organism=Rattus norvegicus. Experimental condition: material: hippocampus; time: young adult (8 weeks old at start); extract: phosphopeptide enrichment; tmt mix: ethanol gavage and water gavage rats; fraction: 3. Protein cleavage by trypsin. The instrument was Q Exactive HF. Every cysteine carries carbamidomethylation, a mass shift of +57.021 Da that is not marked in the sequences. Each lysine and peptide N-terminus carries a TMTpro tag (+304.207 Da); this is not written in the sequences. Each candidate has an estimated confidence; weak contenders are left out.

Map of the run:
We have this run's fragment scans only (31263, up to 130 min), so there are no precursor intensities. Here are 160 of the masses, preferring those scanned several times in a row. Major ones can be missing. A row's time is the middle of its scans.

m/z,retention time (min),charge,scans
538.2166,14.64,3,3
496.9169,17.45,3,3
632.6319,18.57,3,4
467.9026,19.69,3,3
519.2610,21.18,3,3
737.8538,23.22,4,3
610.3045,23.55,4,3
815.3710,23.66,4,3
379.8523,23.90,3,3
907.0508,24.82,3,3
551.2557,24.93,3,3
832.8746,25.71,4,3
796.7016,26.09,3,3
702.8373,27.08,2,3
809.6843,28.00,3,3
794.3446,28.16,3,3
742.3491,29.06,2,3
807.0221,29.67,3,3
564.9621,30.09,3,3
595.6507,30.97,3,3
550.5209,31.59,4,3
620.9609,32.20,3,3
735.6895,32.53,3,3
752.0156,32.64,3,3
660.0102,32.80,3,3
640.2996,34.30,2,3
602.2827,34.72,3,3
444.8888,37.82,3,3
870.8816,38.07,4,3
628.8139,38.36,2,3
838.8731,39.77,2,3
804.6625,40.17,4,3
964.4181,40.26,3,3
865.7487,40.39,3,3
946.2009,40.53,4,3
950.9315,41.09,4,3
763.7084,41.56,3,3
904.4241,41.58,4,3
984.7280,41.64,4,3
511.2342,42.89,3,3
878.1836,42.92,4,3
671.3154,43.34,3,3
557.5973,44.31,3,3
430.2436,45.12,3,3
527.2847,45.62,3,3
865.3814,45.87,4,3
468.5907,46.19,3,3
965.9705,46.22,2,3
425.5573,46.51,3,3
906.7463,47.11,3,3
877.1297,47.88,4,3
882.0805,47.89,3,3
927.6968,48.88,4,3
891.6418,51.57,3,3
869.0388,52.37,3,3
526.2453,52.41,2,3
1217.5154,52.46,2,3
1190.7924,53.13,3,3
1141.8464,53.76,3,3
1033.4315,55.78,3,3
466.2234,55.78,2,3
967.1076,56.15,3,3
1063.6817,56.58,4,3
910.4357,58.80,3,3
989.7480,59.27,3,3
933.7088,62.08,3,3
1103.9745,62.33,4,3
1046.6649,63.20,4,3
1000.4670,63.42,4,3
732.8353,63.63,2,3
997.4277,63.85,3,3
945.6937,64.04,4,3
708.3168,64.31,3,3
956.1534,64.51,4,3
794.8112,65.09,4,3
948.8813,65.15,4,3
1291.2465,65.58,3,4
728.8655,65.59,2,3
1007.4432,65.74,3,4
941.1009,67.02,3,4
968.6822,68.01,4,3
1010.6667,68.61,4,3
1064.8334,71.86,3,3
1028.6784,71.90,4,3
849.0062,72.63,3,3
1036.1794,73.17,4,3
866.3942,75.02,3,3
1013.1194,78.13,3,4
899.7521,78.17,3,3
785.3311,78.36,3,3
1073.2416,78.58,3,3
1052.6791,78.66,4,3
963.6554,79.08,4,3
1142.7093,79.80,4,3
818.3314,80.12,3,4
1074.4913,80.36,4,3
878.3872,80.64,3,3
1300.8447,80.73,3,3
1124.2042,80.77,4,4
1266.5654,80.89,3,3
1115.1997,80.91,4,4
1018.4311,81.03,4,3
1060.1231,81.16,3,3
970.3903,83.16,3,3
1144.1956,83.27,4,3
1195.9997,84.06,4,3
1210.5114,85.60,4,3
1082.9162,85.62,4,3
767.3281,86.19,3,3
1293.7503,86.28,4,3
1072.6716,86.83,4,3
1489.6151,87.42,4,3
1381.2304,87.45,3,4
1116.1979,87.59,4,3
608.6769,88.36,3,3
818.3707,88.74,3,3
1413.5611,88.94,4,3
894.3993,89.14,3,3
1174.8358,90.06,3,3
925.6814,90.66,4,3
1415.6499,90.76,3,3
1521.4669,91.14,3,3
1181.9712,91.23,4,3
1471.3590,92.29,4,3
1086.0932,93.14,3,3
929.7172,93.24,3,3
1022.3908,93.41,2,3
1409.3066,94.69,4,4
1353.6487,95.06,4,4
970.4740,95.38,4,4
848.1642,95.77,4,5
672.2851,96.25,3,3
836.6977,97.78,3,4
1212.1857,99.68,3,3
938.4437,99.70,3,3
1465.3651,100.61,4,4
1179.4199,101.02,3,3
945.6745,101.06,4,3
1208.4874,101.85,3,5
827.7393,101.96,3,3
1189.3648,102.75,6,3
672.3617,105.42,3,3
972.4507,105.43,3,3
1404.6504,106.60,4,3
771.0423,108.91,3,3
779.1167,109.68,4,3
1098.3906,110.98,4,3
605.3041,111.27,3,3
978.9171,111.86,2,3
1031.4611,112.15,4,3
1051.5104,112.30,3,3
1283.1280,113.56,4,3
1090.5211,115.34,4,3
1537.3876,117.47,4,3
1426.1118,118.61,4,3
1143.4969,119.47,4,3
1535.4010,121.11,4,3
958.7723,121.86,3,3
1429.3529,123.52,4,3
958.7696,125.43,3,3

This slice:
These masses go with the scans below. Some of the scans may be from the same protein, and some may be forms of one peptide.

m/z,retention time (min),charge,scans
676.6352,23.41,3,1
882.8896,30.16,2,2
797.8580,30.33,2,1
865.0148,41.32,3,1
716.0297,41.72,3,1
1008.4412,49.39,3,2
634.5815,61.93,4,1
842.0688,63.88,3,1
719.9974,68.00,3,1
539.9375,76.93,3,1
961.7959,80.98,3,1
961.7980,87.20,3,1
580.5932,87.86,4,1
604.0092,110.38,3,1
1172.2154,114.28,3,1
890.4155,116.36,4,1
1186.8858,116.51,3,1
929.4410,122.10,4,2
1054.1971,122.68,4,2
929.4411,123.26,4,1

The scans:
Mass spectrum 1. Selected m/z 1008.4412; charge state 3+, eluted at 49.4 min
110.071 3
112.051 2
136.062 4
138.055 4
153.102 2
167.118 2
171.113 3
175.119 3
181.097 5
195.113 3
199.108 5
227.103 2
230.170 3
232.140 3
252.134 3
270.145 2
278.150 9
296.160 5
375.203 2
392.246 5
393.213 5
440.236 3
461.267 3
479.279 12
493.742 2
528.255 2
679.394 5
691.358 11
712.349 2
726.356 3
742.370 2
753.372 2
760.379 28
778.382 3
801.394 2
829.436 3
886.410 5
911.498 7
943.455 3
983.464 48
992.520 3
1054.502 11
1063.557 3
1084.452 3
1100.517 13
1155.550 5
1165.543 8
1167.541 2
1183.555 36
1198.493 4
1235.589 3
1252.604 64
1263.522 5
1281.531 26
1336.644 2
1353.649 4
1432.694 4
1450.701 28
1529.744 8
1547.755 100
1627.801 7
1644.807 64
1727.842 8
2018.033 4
Peak identities: 110.071 [imm. H], 167.118 [internal-PP-CO], 171.113 [internal-PT-CO], 175.119 [y1], 181.097 [internal-PT-H2O], 195.113 [internal-PP], 199.108 [internal-PT], 227.103 [internal-PE], 232.140 [y2], 252.134 [internal-PTA-H2O], 270.145 [internal-PTA], 278.150 [internal-PPT-H2O], 296.160 [internal-PPT], 392.246 [b1], 393.213 [internal-PPPT], 440.236 [y4], 461.267 [b2-H2O], 479.279 [b2], 691.358 [b4], 712.349 [y7], 760.379 [b5-H3PO4], 886.410 [y9], 983.464 [y10], 1054.502 [y11], 1084.452 [b7], 1100.517 [b8-H3PO4], 1155.550 [y12], 1198.493 [b8], 1252.604 [y13], 1281.531 [b9-H3PO4], 1353.649 [y14], 1432.694 [y15-H2O], 1450.701 [y15], 1529.744 [y16-H2O], 1547.755 [y16], 1644.807 [y17], 1727.842 [y18-H3PO4]
Sequence: SSPDS[+79.9663]PENT[+79.9663]PPPTPTAPSSGSQHAGR
Certainty: 0.99
Alternatives: none
Protein: SPT3 homolog, SAGA and STAGA complex component (Supt3h, A0A8I5YBB9)

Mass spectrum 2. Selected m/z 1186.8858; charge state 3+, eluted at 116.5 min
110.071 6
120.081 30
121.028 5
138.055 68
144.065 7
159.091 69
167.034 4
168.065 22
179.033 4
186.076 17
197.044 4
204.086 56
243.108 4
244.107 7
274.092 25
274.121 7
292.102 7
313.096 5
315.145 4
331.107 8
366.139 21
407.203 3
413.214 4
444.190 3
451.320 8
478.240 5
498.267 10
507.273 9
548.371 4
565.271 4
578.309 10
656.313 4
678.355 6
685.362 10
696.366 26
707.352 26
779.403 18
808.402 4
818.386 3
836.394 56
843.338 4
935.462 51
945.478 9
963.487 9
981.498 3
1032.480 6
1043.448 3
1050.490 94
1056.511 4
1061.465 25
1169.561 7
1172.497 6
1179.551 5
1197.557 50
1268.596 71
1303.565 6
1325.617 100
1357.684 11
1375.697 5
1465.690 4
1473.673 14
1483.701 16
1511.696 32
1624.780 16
Peak identities: 110.071 [imm. H], 120.081 [imm. F], 159.091 [imm. W], 243.108 [internal-NQ], 244.107 [internal-GW], 274.121 [internal-LC], 315.145 [internal-AGW], 407.203 [internal-PTHA], 413.214 [internal-GLNQ], 478.240 [internal-PTHAA], 498.267 [y5], 507.273 [b2], 565.271 [internal-PTHAAS], 578.309 [b3], 678.355 [y7-H2O], 696.366 [y7], 707.352 [b4], 779.403 [y8-H3PO4], 808.402 [a5], 818.386 [b5-H2O], 836.394 [b5], 935.462 [b6], 963.487 [y10-H3PO4], 1032.480 [b7-H2O], 1043.448 [y10-H2O], 1050.490 [b7], 1061.465 [y10], 1169.561 [a8], 1172.497 [y11-NH3], 1179.551 [b8-H2O], 1197.557 [b8], 1268.596 [b9], 1303.565 [y12], 1325.617 [b10], 1375.697 [y14-H3PO4], 1473.673 [y14], 1483.701 [a11], 1511.696 [b11], 1624.780 [b12]
Sequence: SDAEEVDFAGWLCSTIGLNQPST[+79.9663]PTHAASI
Certainty: 0.95
Alternatives: none
Protein: Dual specificity mitogen-activated protein kinase kinase 1 (Map2k1, Q01986)

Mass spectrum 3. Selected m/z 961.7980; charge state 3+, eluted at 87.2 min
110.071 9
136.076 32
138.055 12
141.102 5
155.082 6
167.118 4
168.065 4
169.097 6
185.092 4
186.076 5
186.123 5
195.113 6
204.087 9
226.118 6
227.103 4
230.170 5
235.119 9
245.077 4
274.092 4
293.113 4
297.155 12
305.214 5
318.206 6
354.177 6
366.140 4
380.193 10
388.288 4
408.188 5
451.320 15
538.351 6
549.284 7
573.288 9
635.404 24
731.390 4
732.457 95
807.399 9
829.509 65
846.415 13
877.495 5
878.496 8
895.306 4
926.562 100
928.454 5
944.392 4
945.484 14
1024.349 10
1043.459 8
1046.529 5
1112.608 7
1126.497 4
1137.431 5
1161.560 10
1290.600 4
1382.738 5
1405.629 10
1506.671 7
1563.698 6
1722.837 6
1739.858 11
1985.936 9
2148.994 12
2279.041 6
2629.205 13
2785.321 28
Peak identities: 141.102 [internal-PA-CO], 155.082 [internal-GP], 167.118 [internal-PP-CO], 169.097 [internal-PA], 185.092 [internal-PS], 195.113 [internal-PP], 226.118 [internal-QP], 245.077 [internal-DE], 297.155 [internal-PAQ], 305.214 [whole tag], 318.206 [y3 2+], 354.177 [internal-GPAQ], 451.320 [y1], 538.351 [y2], 549.284 [b2], 635.404 [y3], 731.390 [b4-H3PO4], 732.457 [y4], 829.509 [y5], 846.415 [b5-H3PO4], 926.562 [y6], 944.392 [b5], 945.484 [b6-H3PO4], 1043.459 [b6], 1046.529 [b7-H3PO4], 1126.497 [b7-H2O], 1161.560 [b8-H3PO4], 1290.600 [b9-H3PO4], 1405.629 [b10-H3PO4], 1506.671 [b11-H3PO4], 1563.698 [b12-H3PO4], 1722.837 [y14-NH3]
Sequence: EDLS[+79.9663]DVTDEDTGPAQPPPPSK
Certainty: 0.99
Alternatives: none
Protein: Rab-like protein 6 (Rabl6, A6JT87)

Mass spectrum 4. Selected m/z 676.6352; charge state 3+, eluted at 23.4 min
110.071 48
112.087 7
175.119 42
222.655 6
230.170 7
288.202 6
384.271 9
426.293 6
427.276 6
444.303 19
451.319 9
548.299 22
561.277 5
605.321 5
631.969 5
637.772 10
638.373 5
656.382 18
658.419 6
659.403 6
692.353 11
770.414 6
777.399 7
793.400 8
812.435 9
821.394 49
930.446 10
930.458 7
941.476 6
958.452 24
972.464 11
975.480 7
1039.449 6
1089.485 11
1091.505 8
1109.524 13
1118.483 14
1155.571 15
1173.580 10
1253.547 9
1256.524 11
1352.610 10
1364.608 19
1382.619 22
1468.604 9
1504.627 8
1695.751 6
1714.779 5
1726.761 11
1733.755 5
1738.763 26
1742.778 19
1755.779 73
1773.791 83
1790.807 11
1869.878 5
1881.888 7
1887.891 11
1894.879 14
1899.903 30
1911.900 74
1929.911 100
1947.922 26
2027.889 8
Peak identities: 110.071 [imm. H], 112.087 [imm. R-NH3], 175.119 [y1], 222.655 [y3 2+], 426.293 [y3-H2O], 427.276 [y3-NH3], 444.303 [y3], 548.299 [b3], 605.321 [b4], 637.772 [b10-H3PO4 2+], 638.373 [y5-H2O], 656.382 [y5], 692.353 [b5], 793.400 [a6], 812.435 [y7-H3PO4], 821.394 [b6], 930.458 [a7], 958.452 [b7], 972.464 [y8-H3PO4], 1109.524 [y9-H3PO4], 1118.483 [b8], 1382.619 [y12-H3PO4], 2027.889 [parent]
Sequence: AGDGSEHCSS[+79.9663]PDLRR
Certainty: 0.95
Alternatives: none
Protein: Janus kinase and microtubule interacting protein 2 (Jakmip2, A0A0G2JT21)

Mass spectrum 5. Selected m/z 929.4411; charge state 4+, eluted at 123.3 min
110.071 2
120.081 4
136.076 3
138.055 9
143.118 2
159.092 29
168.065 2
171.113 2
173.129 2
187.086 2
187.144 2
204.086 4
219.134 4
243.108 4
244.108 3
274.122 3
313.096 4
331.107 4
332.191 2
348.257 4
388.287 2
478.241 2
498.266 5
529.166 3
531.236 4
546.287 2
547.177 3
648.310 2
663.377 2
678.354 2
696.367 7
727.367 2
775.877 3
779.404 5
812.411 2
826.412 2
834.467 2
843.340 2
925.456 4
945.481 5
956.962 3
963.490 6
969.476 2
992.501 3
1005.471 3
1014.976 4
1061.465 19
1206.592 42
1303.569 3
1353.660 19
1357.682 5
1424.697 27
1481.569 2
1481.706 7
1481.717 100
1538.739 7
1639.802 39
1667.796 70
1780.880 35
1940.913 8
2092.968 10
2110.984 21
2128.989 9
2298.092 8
Compared with scan 2, the neutral mass is about 156.10 Da heavier. Shared peaks include that scan's y5, y7, y10 and y12. Moved by the same mass: that scan's b2 to 663.377 (b3 here), b5 to 992.501 (b6 here), b7 to 1206.592 (b8 here), b8 to 1353.660 (b9 here), b9 to 1424.697 (b10 here).
Peak identities: 110.071 [imm. H], 120.081 [imm. F], 143.118 [internal-IG-CO], 159.092 [imm. W], 171.113 [internal-IG], 219.134 [y2], 243.108 [internal-NQ], 244.108 [internal-GW], 274.122 [internal-LC], 332.191 [b3 2+], 478.241 [internal-PTHAA], 498.266 [y5], 531.236 [y10 2+], 546.287 [b7 2+], 663.377 [b3], 678.354 [y7-H2O], 696.367 [y7], 779.404 [y8-H3PO4], 963.490 [y10-H3PO4], 992.501 [b6], 1005.471 [b15-H2O 2+], 1061.465 [y10], 1206.592 [b8], 1303.569 [y12], 1353.660 [b9], 1424.697 [b10], 1481.717 [b11], 1639.802 [a12], 1667.796 [b12], 1780.880 [b13], 1940.913 [b14], 2110.984 [b16-H2O], 2128.989 [b16]
Sequence: RSDAEEVDFAGWLCSTIGLNQPST[+79.9663]PTHAASI
Certainty: 0.90
Alternatives: RSDAEEVDFAGWLCSTIGLNQPS[+79.9663]TPTHAASI, probability 0.05
Positional isomers that this scan does not fully resolve.
Protein: Dual specificity mitogen-activated protein kinase kinase 1 (Map2k1, Q01986)

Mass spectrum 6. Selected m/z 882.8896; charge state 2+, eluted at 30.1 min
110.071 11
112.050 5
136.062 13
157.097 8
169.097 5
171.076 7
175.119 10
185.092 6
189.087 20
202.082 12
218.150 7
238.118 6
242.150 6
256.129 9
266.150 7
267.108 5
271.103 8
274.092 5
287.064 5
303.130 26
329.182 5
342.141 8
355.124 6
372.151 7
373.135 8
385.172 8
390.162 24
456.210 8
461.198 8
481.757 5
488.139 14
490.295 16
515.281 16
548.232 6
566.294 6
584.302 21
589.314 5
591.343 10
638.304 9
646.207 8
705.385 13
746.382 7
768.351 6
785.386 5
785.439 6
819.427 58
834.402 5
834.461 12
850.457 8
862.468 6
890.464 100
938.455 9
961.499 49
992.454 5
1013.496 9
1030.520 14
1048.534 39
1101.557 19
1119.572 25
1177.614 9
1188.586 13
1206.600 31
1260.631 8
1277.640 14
Peak identities: 189.087 [y2-H3PO4], 202.082 [internal-SN], 287.064 [y2], 303.130 [y3-H3PO4], 390.162 [y4-H3PO4], 461.198 [y5-H3PO4], 488.139 [y4], 490.295 [b2], 548.232 [y6-H3PO4], 591.343 [b3], 646.207 [y6], 705.385 [b4], 819.427 [b5], 862.468 [a6], 890.464 [b6], 961.499 [b7], 1030.520 [b8-H2O], 1048.534 [b8], 1101.557 [b9-H2O], 1119.572 [b9], 1188.586 [b10-H2O], 1206.600 [b10], 1277.640 [b11]
Sequence: GQTNNAASASASNS[+79.9663]T
Certainty: 0.75
Alternatives: GQTNNAASASASNST[+79.9663], probability 0.25
Positional isomers that this scan does not fully resolve.
Protein: Glycogen synthase kinase-3 beta (Gsk3b, P18266)

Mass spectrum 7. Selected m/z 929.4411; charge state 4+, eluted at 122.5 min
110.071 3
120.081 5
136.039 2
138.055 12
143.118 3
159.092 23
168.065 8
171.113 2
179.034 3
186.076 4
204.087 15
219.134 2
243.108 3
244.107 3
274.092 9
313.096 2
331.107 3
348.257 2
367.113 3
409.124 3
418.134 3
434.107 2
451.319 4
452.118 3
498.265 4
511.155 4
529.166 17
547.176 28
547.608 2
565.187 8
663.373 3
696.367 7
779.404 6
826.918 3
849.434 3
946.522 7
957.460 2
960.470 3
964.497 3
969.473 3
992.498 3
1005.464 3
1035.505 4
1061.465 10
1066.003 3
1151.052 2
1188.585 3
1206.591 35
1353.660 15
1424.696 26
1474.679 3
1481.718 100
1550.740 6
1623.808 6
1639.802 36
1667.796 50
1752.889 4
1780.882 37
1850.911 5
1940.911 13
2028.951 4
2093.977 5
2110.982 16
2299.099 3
Same precursor as scan 5. Shared peaks include that scan's b11, b12, b13, b14, y2, y5, y7 and y10.
Peak identities: 110.071 [imm. H], 120.081 [imm. F], 143.118 [internal-IG-CO], 159.092 [imm. W], 171.113 [internal-IG], 219.134 [y2], 243.108 [internal-NQ], 244.107 [internal-GW], 498.265 [y5], 663.373 [b3], 696.367 [y7], 779.404 [y8-H3PO4], 964.497 [a6], 992.498 [b6], 1005.464 [b15-H2O 2+], 1061.465 [y10], 1188.585 [b8-H2O], 1206.591 [b8], 1353.660 [b9], 1424.696 [b10], 1481.718 [b11], 1639.802 [a12], 1667.796 [b12], 1752.889 [a13], 1780.882 [b13], 1940.911 [b14], 2110.982 [b16-H2O], 2299.099 [b18]
Sequence: RSDAEEVDFAGWLCSTIGLNQPST[+79.9663]PTHAASI
Certainty: 0.90
Alternatives: RSDAEEVDFAGWLCSTIGLNQPS[+79.9663]TPTHAASI, probability 0.10
Positional isomers that this scan does not fully resolve.
Protein: Dual specificity mitogen-activated protein kinase kinase 1 (Map2k1, Q01986)

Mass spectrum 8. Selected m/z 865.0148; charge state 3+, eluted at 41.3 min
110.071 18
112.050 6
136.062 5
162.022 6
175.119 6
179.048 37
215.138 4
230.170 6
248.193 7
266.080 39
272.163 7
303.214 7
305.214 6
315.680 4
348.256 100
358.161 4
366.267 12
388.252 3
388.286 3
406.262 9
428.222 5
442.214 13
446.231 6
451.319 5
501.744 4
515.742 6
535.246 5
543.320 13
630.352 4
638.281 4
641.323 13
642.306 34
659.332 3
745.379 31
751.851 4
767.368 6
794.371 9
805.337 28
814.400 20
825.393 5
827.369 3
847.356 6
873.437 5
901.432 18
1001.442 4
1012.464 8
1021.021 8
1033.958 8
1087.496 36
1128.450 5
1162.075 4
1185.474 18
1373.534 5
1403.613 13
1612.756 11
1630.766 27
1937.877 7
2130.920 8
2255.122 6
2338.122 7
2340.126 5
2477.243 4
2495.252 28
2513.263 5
Peak identities: 110.071 [imm. H], 179.048 [y1], 266.080 [y2], 272.163 [b2 2+], 305.214 [whole tag], 315.680 [b3 2+], 406.262 [b1], 515.742 [b7-H3PO4 2+], 543.320 [b2], 630.352 [b3], 638.281 [b10-H3PO4 2+], 745.379 [b4], 751.851 [b12-H3PO4 2+], 814.400 [b5-H3PO4], 901.432 [b6-H3PO4], 1001.442 [b16-H3PO4 2+], 1087.496 [b8-H3PO4], 1128.450 [b7], 1185.474 [b8], 1373.534 [b10], 1403.613 [b11-H3PO4], 2130.920 [b17-H3PO4]
Sequence: THSDS[+79.9663]SEGMGQVNHTM[+15.9949]EVSC
Certainty: 0.75
Alternatives: THSDSS[+79.9663]EGMGQVNHTM[+15.9949]EVSC, probability 0.20
Positional isomers that this scan does not fully resolve.
Protein: Protein NDRG4 (Ndrg4, Q9Z2L9)

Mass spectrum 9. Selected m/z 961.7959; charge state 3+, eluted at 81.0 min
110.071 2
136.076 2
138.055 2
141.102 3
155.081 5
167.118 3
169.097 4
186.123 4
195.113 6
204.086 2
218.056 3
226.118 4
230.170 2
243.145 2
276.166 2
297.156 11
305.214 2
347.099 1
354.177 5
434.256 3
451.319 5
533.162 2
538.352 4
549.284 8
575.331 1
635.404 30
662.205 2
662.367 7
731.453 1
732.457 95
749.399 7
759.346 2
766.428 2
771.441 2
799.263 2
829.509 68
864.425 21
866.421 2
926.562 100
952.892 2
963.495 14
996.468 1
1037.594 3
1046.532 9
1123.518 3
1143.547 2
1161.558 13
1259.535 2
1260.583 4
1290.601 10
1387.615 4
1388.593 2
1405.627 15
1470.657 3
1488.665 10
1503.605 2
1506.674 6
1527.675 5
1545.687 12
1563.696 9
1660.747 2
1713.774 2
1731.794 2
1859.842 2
The same precursor as scan 3, but 6 min earlier. A modification may sit on another residue here, which would move the fragments between the two sites. Shared peaks include that scan's b2, y1, y2, y3, y4, y5 and y6.
Peak identities: 141.102 [internal-PA-CO], 155.081 [internal-GP], 167.118 [internal-PP-CO], 169.097 [internal-PA], 195.113 [internal-PP], 226.118 [internal-QP], 297.156 [internal-PAQ], 305.214 [whole tag], 354.177 [internal-GPAQ], 434.256 [b1], 451.319 [y1], 538.352 [y2], 549.284 [b2], 635.404 [y3], 662.367 [b3], 732.457 [y4], 749.399 [b4], 829.509 [y5], 864.425 [b5], 926.562 [y6], 963.495 [b6], 1037.594 [y7-NH3], 1046.532 [b7-H3PO4], 1161.558 [b8-H3PO4], 1259.535 [b8], 1290.601 [b9-H3PO4], 1405.627 [b10-H3PO4], 1503.605 [b10], 1506.674 [b11-H3PO4], 1563.696 [b12-H3PO4], 1660.747 [b13-H3PO4], 1731.794 [b14-H3PO4], 1859.842 [b15-H3PO4]
Sequence: EDLSDVT[+79.9663]DEDTGPAQPPPPSK
Certainty: 0.99
Alternatives: none
Protein: Rab-like protein 6 (Rabl6, A6JT87)

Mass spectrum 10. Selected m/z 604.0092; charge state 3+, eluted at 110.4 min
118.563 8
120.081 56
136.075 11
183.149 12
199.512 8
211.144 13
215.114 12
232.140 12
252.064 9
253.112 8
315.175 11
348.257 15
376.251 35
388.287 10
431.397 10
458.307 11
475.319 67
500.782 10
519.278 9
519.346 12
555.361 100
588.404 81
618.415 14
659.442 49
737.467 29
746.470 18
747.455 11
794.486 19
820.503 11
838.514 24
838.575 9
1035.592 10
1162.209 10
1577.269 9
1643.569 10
Peak identities: 183.149 [internal-LP-CO], 211.144 [internal-LP], 215.114 [y2-NH3], 232.140 [y2], 348.257 [a1], 376.251 [b1], 458.307 [y4], 475.319 [b2], 555.361 [y5], 588.404 [b3], 659.442 [b4], 737.467 [y7-H3PO4], 746.470 [b5], 838.514 [y8-H3PO4]
Sequence: AVLASQTS[+79.9663]LPLLGR
Certainty: 0.95
Alternatives: none
Protein: Syntaxin binding protein 4 (Stxbp4, A0ABK0LQX1)

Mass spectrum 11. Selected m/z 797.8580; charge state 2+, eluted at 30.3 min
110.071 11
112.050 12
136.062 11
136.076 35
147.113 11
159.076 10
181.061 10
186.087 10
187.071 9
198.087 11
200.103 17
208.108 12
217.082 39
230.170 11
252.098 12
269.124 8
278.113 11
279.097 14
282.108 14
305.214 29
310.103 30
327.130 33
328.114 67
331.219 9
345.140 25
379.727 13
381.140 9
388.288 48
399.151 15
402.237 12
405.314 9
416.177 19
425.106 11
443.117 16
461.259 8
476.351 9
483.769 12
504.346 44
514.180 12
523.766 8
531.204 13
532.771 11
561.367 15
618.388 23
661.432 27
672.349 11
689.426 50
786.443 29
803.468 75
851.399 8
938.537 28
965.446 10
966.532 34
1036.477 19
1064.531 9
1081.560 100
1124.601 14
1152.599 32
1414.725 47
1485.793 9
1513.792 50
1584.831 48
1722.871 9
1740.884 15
Peak identities: no assignments
Sequence: no peptide assigned

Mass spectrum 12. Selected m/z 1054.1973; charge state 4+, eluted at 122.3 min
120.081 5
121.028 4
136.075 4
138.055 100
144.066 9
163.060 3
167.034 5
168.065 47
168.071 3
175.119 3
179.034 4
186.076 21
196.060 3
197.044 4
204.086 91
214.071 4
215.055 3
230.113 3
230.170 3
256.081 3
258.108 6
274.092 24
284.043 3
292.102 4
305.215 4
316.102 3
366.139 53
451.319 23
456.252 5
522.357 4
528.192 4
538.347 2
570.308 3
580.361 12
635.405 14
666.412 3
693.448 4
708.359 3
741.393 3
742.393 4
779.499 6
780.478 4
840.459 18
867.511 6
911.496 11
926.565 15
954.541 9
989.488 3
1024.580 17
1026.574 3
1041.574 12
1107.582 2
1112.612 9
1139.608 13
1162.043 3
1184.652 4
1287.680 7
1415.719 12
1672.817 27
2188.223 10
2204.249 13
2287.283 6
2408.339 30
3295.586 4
Peak identities: no assignments
Sequence: no confident match

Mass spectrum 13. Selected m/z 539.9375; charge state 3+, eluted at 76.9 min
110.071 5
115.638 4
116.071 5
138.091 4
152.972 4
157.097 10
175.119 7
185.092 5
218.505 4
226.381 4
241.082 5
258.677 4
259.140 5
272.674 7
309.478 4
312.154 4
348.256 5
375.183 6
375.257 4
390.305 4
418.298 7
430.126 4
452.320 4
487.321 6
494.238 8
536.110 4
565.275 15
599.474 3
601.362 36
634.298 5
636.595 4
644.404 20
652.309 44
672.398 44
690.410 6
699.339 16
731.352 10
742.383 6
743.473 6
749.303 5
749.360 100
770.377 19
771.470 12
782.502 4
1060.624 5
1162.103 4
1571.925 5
Peak identities: 157.097 [internal-PS-CO], 175.119 [y1], 185.092 [internal-PS], 259.140 [y2-NH3], 375.183 [y7 2+], 390.305 [a1], 418.298 [b1], 487.321 [b2-H3PO4], 494.238 [y4], 565.275 [y5], 601.362 [b4-H3PO4], 634.298 [y6-H2O], 652.309 [y6], 672.398 [b5-H3PO4], 699.339 [b4], 731.352 [y7-H2O], 742.383 [a5], 749.360 [y7], 770.377 [b5], 771.470 [b6-H3PO4]
Sequence: LS[+79.9663]GGAVPSASMTR
Certainty: 0.99
Alternatives: none
Protein: Protein NDRG4 (Ndrg4, Q9Z2L9)

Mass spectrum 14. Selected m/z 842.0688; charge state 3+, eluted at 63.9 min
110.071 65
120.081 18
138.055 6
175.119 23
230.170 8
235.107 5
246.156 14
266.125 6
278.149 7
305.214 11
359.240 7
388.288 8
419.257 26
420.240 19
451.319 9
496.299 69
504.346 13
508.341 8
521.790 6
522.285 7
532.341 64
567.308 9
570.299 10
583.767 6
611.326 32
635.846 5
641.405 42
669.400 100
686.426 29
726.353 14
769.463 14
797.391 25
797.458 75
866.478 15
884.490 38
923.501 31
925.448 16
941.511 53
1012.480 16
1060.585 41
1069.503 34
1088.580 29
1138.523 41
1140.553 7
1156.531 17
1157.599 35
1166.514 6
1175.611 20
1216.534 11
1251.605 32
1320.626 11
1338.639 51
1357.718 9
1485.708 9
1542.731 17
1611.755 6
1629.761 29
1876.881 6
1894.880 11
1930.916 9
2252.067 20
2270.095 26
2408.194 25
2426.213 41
Peak identities: 110.071 [imm. H], 120.081 [imm. F], 175.119 [y1], 235.107 [internal-FS], 246.156 [y2], 266.125 [internal-HQ], 305.214 [whole tag], 359.240 [y3], 419.257 [b1], 496.299 [y4], 504.346 [a2], 532.341 [b2], 611.326 [y5], 635.846 [b9-H2O 2+], 641.405 [a3], 669.400 [b3], 726.353 [y6], 769.463 [a4], 797.391 [y7], 797.458 [b4], 866.478 [b5-H2O], 884.490 [b5], 923.501 [b6-H2O], 925.448 [y8], 941.511 [b6], 1012.480 [y9], 1060.585 [a7], 1069.503 [y10], 1088.580 [b7], 1138.523 [y11-H3PO4], 1157.599 [b8-H2O], 1175.611 [b8], 1251.605 [y12-H3PO4], 1338.639 [y13-H3PO4], 1357.718 [b10-H3PO4], 1485.708 [y14-H3PO4], 1542.731 [y15-H3PO4], 1629.761 [y16-H3PO4], 1894.880 [y18-H3PO4], 1930.916 [b16-H3PO4]
Sequence: NLHQSGFSLS[+79.9663]GSQADDHIAR
Certainty: 0.95
Alternatives: none
Protein: Dihydropyrimidinase-related protein 4 (Dpysl4, Q62951)

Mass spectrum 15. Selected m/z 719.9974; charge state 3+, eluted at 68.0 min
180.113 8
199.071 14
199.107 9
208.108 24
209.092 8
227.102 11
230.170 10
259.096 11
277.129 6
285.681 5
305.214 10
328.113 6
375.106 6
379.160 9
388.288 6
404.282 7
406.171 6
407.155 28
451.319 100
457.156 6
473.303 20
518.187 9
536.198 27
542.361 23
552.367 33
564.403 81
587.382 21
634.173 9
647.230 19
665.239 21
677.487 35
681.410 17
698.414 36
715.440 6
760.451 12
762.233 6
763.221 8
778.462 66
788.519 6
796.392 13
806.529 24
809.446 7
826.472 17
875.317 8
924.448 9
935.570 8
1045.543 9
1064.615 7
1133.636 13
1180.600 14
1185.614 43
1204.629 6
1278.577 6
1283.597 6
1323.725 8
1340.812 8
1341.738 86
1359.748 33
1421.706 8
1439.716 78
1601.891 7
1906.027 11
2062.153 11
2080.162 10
Peak identities: 305.214 [whole tag], 404.282 [b1], 451.319 [y1], 473.303 [b2-H3PO4], 552.367 [y2], 681.410 [y3], 698.414 [b4-H3PO4], 760.451 [y4-H2O], 778.462 [y4], 796.392 [b4], 826.472 [b5-H3PO4], 924.448 [b5]
Sequence: VS[+79.9663]PQQCS[+79.9663]EPETK
Certainty: 0.99
Alternatives: none
Protein: Rab-like protein 6 (Rabl6, A6JT87)

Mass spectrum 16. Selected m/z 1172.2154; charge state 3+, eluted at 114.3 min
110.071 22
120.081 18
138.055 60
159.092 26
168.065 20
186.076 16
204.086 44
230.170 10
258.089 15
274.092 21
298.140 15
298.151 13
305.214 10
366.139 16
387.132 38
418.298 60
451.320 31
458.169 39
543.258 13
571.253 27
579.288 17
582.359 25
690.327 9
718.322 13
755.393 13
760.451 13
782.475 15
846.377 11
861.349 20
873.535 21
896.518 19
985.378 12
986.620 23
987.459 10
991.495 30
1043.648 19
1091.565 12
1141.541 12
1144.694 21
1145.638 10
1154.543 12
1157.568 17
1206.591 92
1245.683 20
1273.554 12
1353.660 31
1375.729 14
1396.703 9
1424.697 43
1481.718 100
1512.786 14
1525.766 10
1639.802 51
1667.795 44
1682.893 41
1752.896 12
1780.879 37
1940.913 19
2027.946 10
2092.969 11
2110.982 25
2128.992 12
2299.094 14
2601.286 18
Against scan 5, the neutral mass is about 200.11 Da lighter. The peaks in common include that scan's b8, b9, b10, b11, b12, b13, b14 and b16. Shifted by that mass: scan 5's y5 to 298.151 (y3 here), y10 to 861.349 (y8 here).
Peak identities: 110.071 [imm. H], 120.081 [imm. F], 159.092 [imm. W], 298.151 [y3], 305.214 [whole tag], 579.288 [y6-H3PO4], 861.349 [y8], 1091.565 [b7], 1141.541 [b18-NH3 2+], 1206.591 [b8], 1273.554 [y12], 1353.660 [b9], 1396.703 [a10], 1424.697 [b10], 1481.718 [b11], 1639.802 [a12], 1667.795 [b12], 1752.896 [a13], 1780.879 [b13], 1940.913 [b14], 2027.946 [b15], 2110.982 [b16-H2O], 2128.992 [b16], 2299.094 [b18]
Sequence: RSDAEEVDFAGWLCSTIGLNQPSTPT[+79.9663]HAA
Certainty: 0.50
Alternatives: RSDAEEVDFAGWLCSTIGLNQPST[+79.9663]PTHAA, probability 0.40; RSDAEEVDFAGWLCSTIGLNQPS[+79.9663]TPTHAA, probability 0.05
Positional isomers that this scan does not fully resolve.
Protein: Dual specificity mitogen-activated protein kinase kinase 1 (Map2k1, Q01986)

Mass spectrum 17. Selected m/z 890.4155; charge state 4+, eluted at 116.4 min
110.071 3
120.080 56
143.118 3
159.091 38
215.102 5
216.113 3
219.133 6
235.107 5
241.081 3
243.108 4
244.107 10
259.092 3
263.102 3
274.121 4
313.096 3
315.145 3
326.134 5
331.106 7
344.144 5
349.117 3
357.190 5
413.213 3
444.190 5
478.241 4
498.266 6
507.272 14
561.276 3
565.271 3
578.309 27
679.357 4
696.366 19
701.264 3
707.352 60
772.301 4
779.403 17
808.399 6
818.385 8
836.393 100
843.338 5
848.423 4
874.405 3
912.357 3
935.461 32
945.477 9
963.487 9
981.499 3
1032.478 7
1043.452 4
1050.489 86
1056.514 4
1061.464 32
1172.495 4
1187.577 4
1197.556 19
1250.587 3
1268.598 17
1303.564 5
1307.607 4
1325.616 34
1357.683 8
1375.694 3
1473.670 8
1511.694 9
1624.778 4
The same neutral mass as scan 2, at another charge and at about the same time. Recurring here: scan 2's b10, b11, b12, y5, y7, y10, y12 and y14.
Peak identities: 110.071 [imm. H], 120.080 [imm. F], 159.091 [imm. W], 215.102 [internal-VD], 216.113 [internal-GW-CO], 219.133 [y2], 235.107 [internal-DF-CO], 241.081 [internal-EE-H2O], 243.108 [internal-NQ], 244.107 [internal-GW], 259.092 [internal-EE], 263.102 [internal-DF], 274.121 [internal-LC], 315.145 [internal-AGW], 326.134 [internal-EVD-H2O], 331.106 [internal-CST-H2O], 344.144 [internal-EVD], 349.117 [internal-CST], 357.190 [internal-GWL], 413.213 [internal-GLNQ], 478.241 [internal-PTHAA], 498.266 [y5], 507.272 [b2], 565.271 [internal-PTHAAS], 578.309 [b3], 679.357 [a4], 696.366 [y7], 701.264 [internal-PST[+79.9663]PTH], 707.352 [b4], 779.403 [y8-H3PO4], 808.399 [a5], 818.385 [b5-H2O], 836.393 [b5], 935.461 [b6], 963.487 [y10-H3PO4], 1032.478 [b7-H2O], 1043.452 [y10-H2O], 1050.489 [b7], 1061.464 [y10], 1172.495 [y11-NH3], 1197.556 [b8], 1250.587 [b9-H2O], 1268.598 [b9], 1303.564 [y12], 1307.607 [b10-H2O], 1325.616 [b10], 1375.694 [y14-H3PO4], 1473.670 [y14], 1511.694 [b11], 1624.778 [b12]
Sequence: SDAEEVDFAGWLCSTIGLNQPST[+79.9663]PTHAASI
Certainty: 0.98
Alternatives: none
Protein: Dual specificity mitogen-activated protein kinase kinase 1 (Map2k1, Q01986)

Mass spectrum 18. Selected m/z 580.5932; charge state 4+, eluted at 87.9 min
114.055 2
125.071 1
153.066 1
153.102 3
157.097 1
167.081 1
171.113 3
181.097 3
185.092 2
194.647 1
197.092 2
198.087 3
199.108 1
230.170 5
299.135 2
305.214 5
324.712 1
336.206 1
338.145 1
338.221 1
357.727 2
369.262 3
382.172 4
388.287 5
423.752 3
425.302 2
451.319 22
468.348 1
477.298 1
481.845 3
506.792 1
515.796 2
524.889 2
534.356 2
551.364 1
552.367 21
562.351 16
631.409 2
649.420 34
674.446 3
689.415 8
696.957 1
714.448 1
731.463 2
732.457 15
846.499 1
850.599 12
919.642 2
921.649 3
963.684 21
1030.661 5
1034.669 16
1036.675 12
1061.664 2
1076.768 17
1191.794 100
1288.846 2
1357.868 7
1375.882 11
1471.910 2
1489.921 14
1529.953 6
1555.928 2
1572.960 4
Peak identities: 157.097 [internal-PS-CO], 167.081 [internal-PS-H2O], 171.113 [internal-PT-CO], 181.097 [internal-PT-H2O], 185.092 [internal-PS], 199.108 [internal-PT], 299.135 [internal-PSN], 305.214 [whole tag], 369.262 [b1 2+], 423.752 [y5-H3PO4 2+], 451.319 [y1], 515.796 [y7-H3PO4 2+], 534.356 [y2-H2O], 552.367 [y2], 631.409 [y3-H2O], 649.420 [y3], 732.457 [y4-H3PO4], 846.499 [y5-H3PO4], 850.599 [b2], 963.684 [b3], 1076.768 [b4], 1191.794 [b5], 1288.846 [b6], 1357.868 [b7-H2O], 1375.882 [b7], 1471.910 [b8-H2O], 1489.921 [b8], 1572.960 [b9-H3PO4]
Sequence: KLLLDPSNT[+79.9663]PTK
Certainty: 0.98
Alternatives: none
Protein: Ragulator complex protein LAMTOR1 (Lamtor1, Q6P791)

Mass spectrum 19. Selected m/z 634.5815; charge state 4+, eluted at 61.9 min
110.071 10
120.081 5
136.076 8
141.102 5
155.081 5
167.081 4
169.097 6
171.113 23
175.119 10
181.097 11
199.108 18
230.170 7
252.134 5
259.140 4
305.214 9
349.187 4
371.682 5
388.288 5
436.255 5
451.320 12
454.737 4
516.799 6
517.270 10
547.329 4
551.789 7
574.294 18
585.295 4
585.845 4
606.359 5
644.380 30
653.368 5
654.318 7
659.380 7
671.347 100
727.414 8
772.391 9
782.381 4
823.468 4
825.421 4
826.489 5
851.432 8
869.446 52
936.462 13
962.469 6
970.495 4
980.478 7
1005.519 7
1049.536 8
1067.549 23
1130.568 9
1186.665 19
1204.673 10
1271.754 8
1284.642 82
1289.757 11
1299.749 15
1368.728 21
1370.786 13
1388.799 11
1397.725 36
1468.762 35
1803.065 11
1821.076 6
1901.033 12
Peak identities: 141.102 [internal-AP-CO], 155.081 [internal-PG], 169.097 [internal-AP], 171.113 [internal-GI], 175.119 [y1], 181.097 [internal-PT-H2O], 199.108 [internal-PT], 252.134 [internal-PPG], 259.140 [y5 2+], 305.214 [whole tag], 349.187 [internal-PPPG], 371.682 [b3 2+], 436.255 [internal-PPGIA], 516.799 [b7-H3PO4 2+], 517.270 [y5], 574.294 [y6], 644.380 [b3-H3PO4], 654.318 [y7-NH3], 671.347 [y7], 772.391 [y8], 825.421 [b13-NH3 2+], 851.432 [y9-H2O], 869.446 [y9], 936.462 [b5], 970.495 [y10], 1049.536 [y11-H2O], 1067.549 [y11], 1130.568 [b7], 1186.665 [b9-H3PO4], 1284.642 [b9], 1299.749 [b10-H3PO4], 1370.786 [b11-H3PO4], 1397.725 [b10], 1468.762 [b11]
Sequence: NRS[+79.9663]PPPPPGIAPTPTPGPSSAR
Certainty: 0.99
Alternatives: none
Protein: Whirlin (Whrn, Q810W9)

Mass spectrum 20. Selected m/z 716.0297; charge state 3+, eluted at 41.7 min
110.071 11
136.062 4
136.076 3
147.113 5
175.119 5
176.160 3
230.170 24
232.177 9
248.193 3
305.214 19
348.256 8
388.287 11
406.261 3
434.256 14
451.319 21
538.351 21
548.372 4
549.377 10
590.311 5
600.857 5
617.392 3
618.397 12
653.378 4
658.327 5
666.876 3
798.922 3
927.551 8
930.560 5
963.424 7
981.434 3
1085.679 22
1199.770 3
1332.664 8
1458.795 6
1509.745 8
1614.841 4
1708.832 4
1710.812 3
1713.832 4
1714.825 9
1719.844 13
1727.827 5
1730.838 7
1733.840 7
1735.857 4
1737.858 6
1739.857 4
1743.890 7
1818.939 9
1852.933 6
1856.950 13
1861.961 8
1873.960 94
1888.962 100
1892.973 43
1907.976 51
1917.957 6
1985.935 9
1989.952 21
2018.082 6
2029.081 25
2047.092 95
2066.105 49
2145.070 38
Peak identities: 305.214 [whole tag], 406.261 [a1], 434.256 [b1], 451.319 [y1], 538.351 [y2], 590.311 [b3-H3PO4], 600.857 [y5 2+], 653.378 [y3], 963.424 [b6-H3PO4], 1085.679 [y4], 1458.795 [y7], 1614.841 [y9-H3PO4]
Sequence: ESS[+79.9663]EEDKDSK
Certainty: 0.55
Alternatives: ES[+79.9663]SEEDKDSK, probability 0.35
Positional isomers that this scan does not fully resolve.
Protein: Rab-like protein 6 (Rabl6, A6JT87)

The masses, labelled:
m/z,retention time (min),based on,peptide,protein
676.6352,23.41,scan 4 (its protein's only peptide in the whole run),AGDGSEHCSS[+79.9663]PDLRR,Jakmip2 (rests on one peptide)
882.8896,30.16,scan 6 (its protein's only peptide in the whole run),GQTNNAASASASNS[+79.9663]T (site uncertain),Gsk3b (rests on one peptide)
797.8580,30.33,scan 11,unassigned,-
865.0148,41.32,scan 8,THSDS[+79.9663]SEGMGQVNHTM[+15.9949]EVSC (site uncertain),Ndrg4
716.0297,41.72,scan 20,ESS[+79.9663]EEDKDSK (site uncertain),Rabl6
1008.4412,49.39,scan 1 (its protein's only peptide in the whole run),SSPDS[+79.9663]PENT[+79.9663]PPPTPTAPSSGSQHAGR,Supt3h (rests on one peptide)
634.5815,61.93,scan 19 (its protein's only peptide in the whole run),NRS[+79.9663]PPPPPGIAPTPTPGPSSAR,Whrn (rests on one peptide)
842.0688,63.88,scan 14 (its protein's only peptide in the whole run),NLHQSGFSLS[+79.9663]GSQADDHIAR,Dpysl4 (rests on one peptide)
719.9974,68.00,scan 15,VS[+79.9663]PQQCS[+79.9663]EPETK,Rabl6
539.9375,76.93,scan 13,LS[+79.9663]GGAVPSASMTR,Ndrg4
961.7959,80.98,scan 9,EDLSDVT[+79.9663]DEDTGPAQPPPPSK,Rabl6
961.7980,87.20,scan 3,EDLS[+79.9663]DVTDEDTGPAQPPPPSK,Rabl6
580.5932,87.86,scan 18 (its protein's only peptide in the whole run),KLLLDPSNT[+79.9663]PTK,Lamtor1 (rests on one peptide)
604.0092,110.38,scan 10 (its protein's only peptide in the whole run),AVLASQTS[+79.9663]LPLLGR,Stxbp4 (rests on one peptide)
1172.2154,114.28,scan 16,RSDAEEVDFAGWLCSTIGLNQPSTPT[+79.9663]HAA (site uncertain),Map2k1
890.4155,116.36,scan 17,SDAEEVDFAGWLCSTIGLNQPST[+79.9663]PTHAASI,Map2k1
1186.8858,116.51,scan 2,SDAEEVDFAGWLCSTIGLNQPST[+79.9663]PTHAASI,Map2k1
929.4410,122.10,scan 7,RSDAEEVDFAGWLCSTIGLNQPST[+79.9663]PTHAASI (site uncertain),Map2k1
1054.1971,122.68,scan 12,unassigned,-
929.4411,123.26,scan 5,RSDAEEVDFAGWLCSTIGLNQPST[+79.9663]PTHAASI (site uncertain),Map2k1

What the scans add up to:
- Scans 2, 5, 7, 16 and 17: 3 peptides of Dual specificity mitogen-activated protein kinase kinase 1 (Map2k1, Q01986). These scans cover residues 363-393 of its 393 residues.
- Scans 3, 9, 15 and 20: 3 peptides of Rab-like protein 6 (Rabl6, A6JT87). These scans cover residues 488-499, 596-616 and 642-651 of its 731 residues.
- Scans 8 and 13: 2 peptides of Protein NDRG4 (Ndrg4, Q9Z2L9). These scans cover residues 297-309 and 333-352 of its 352 residues.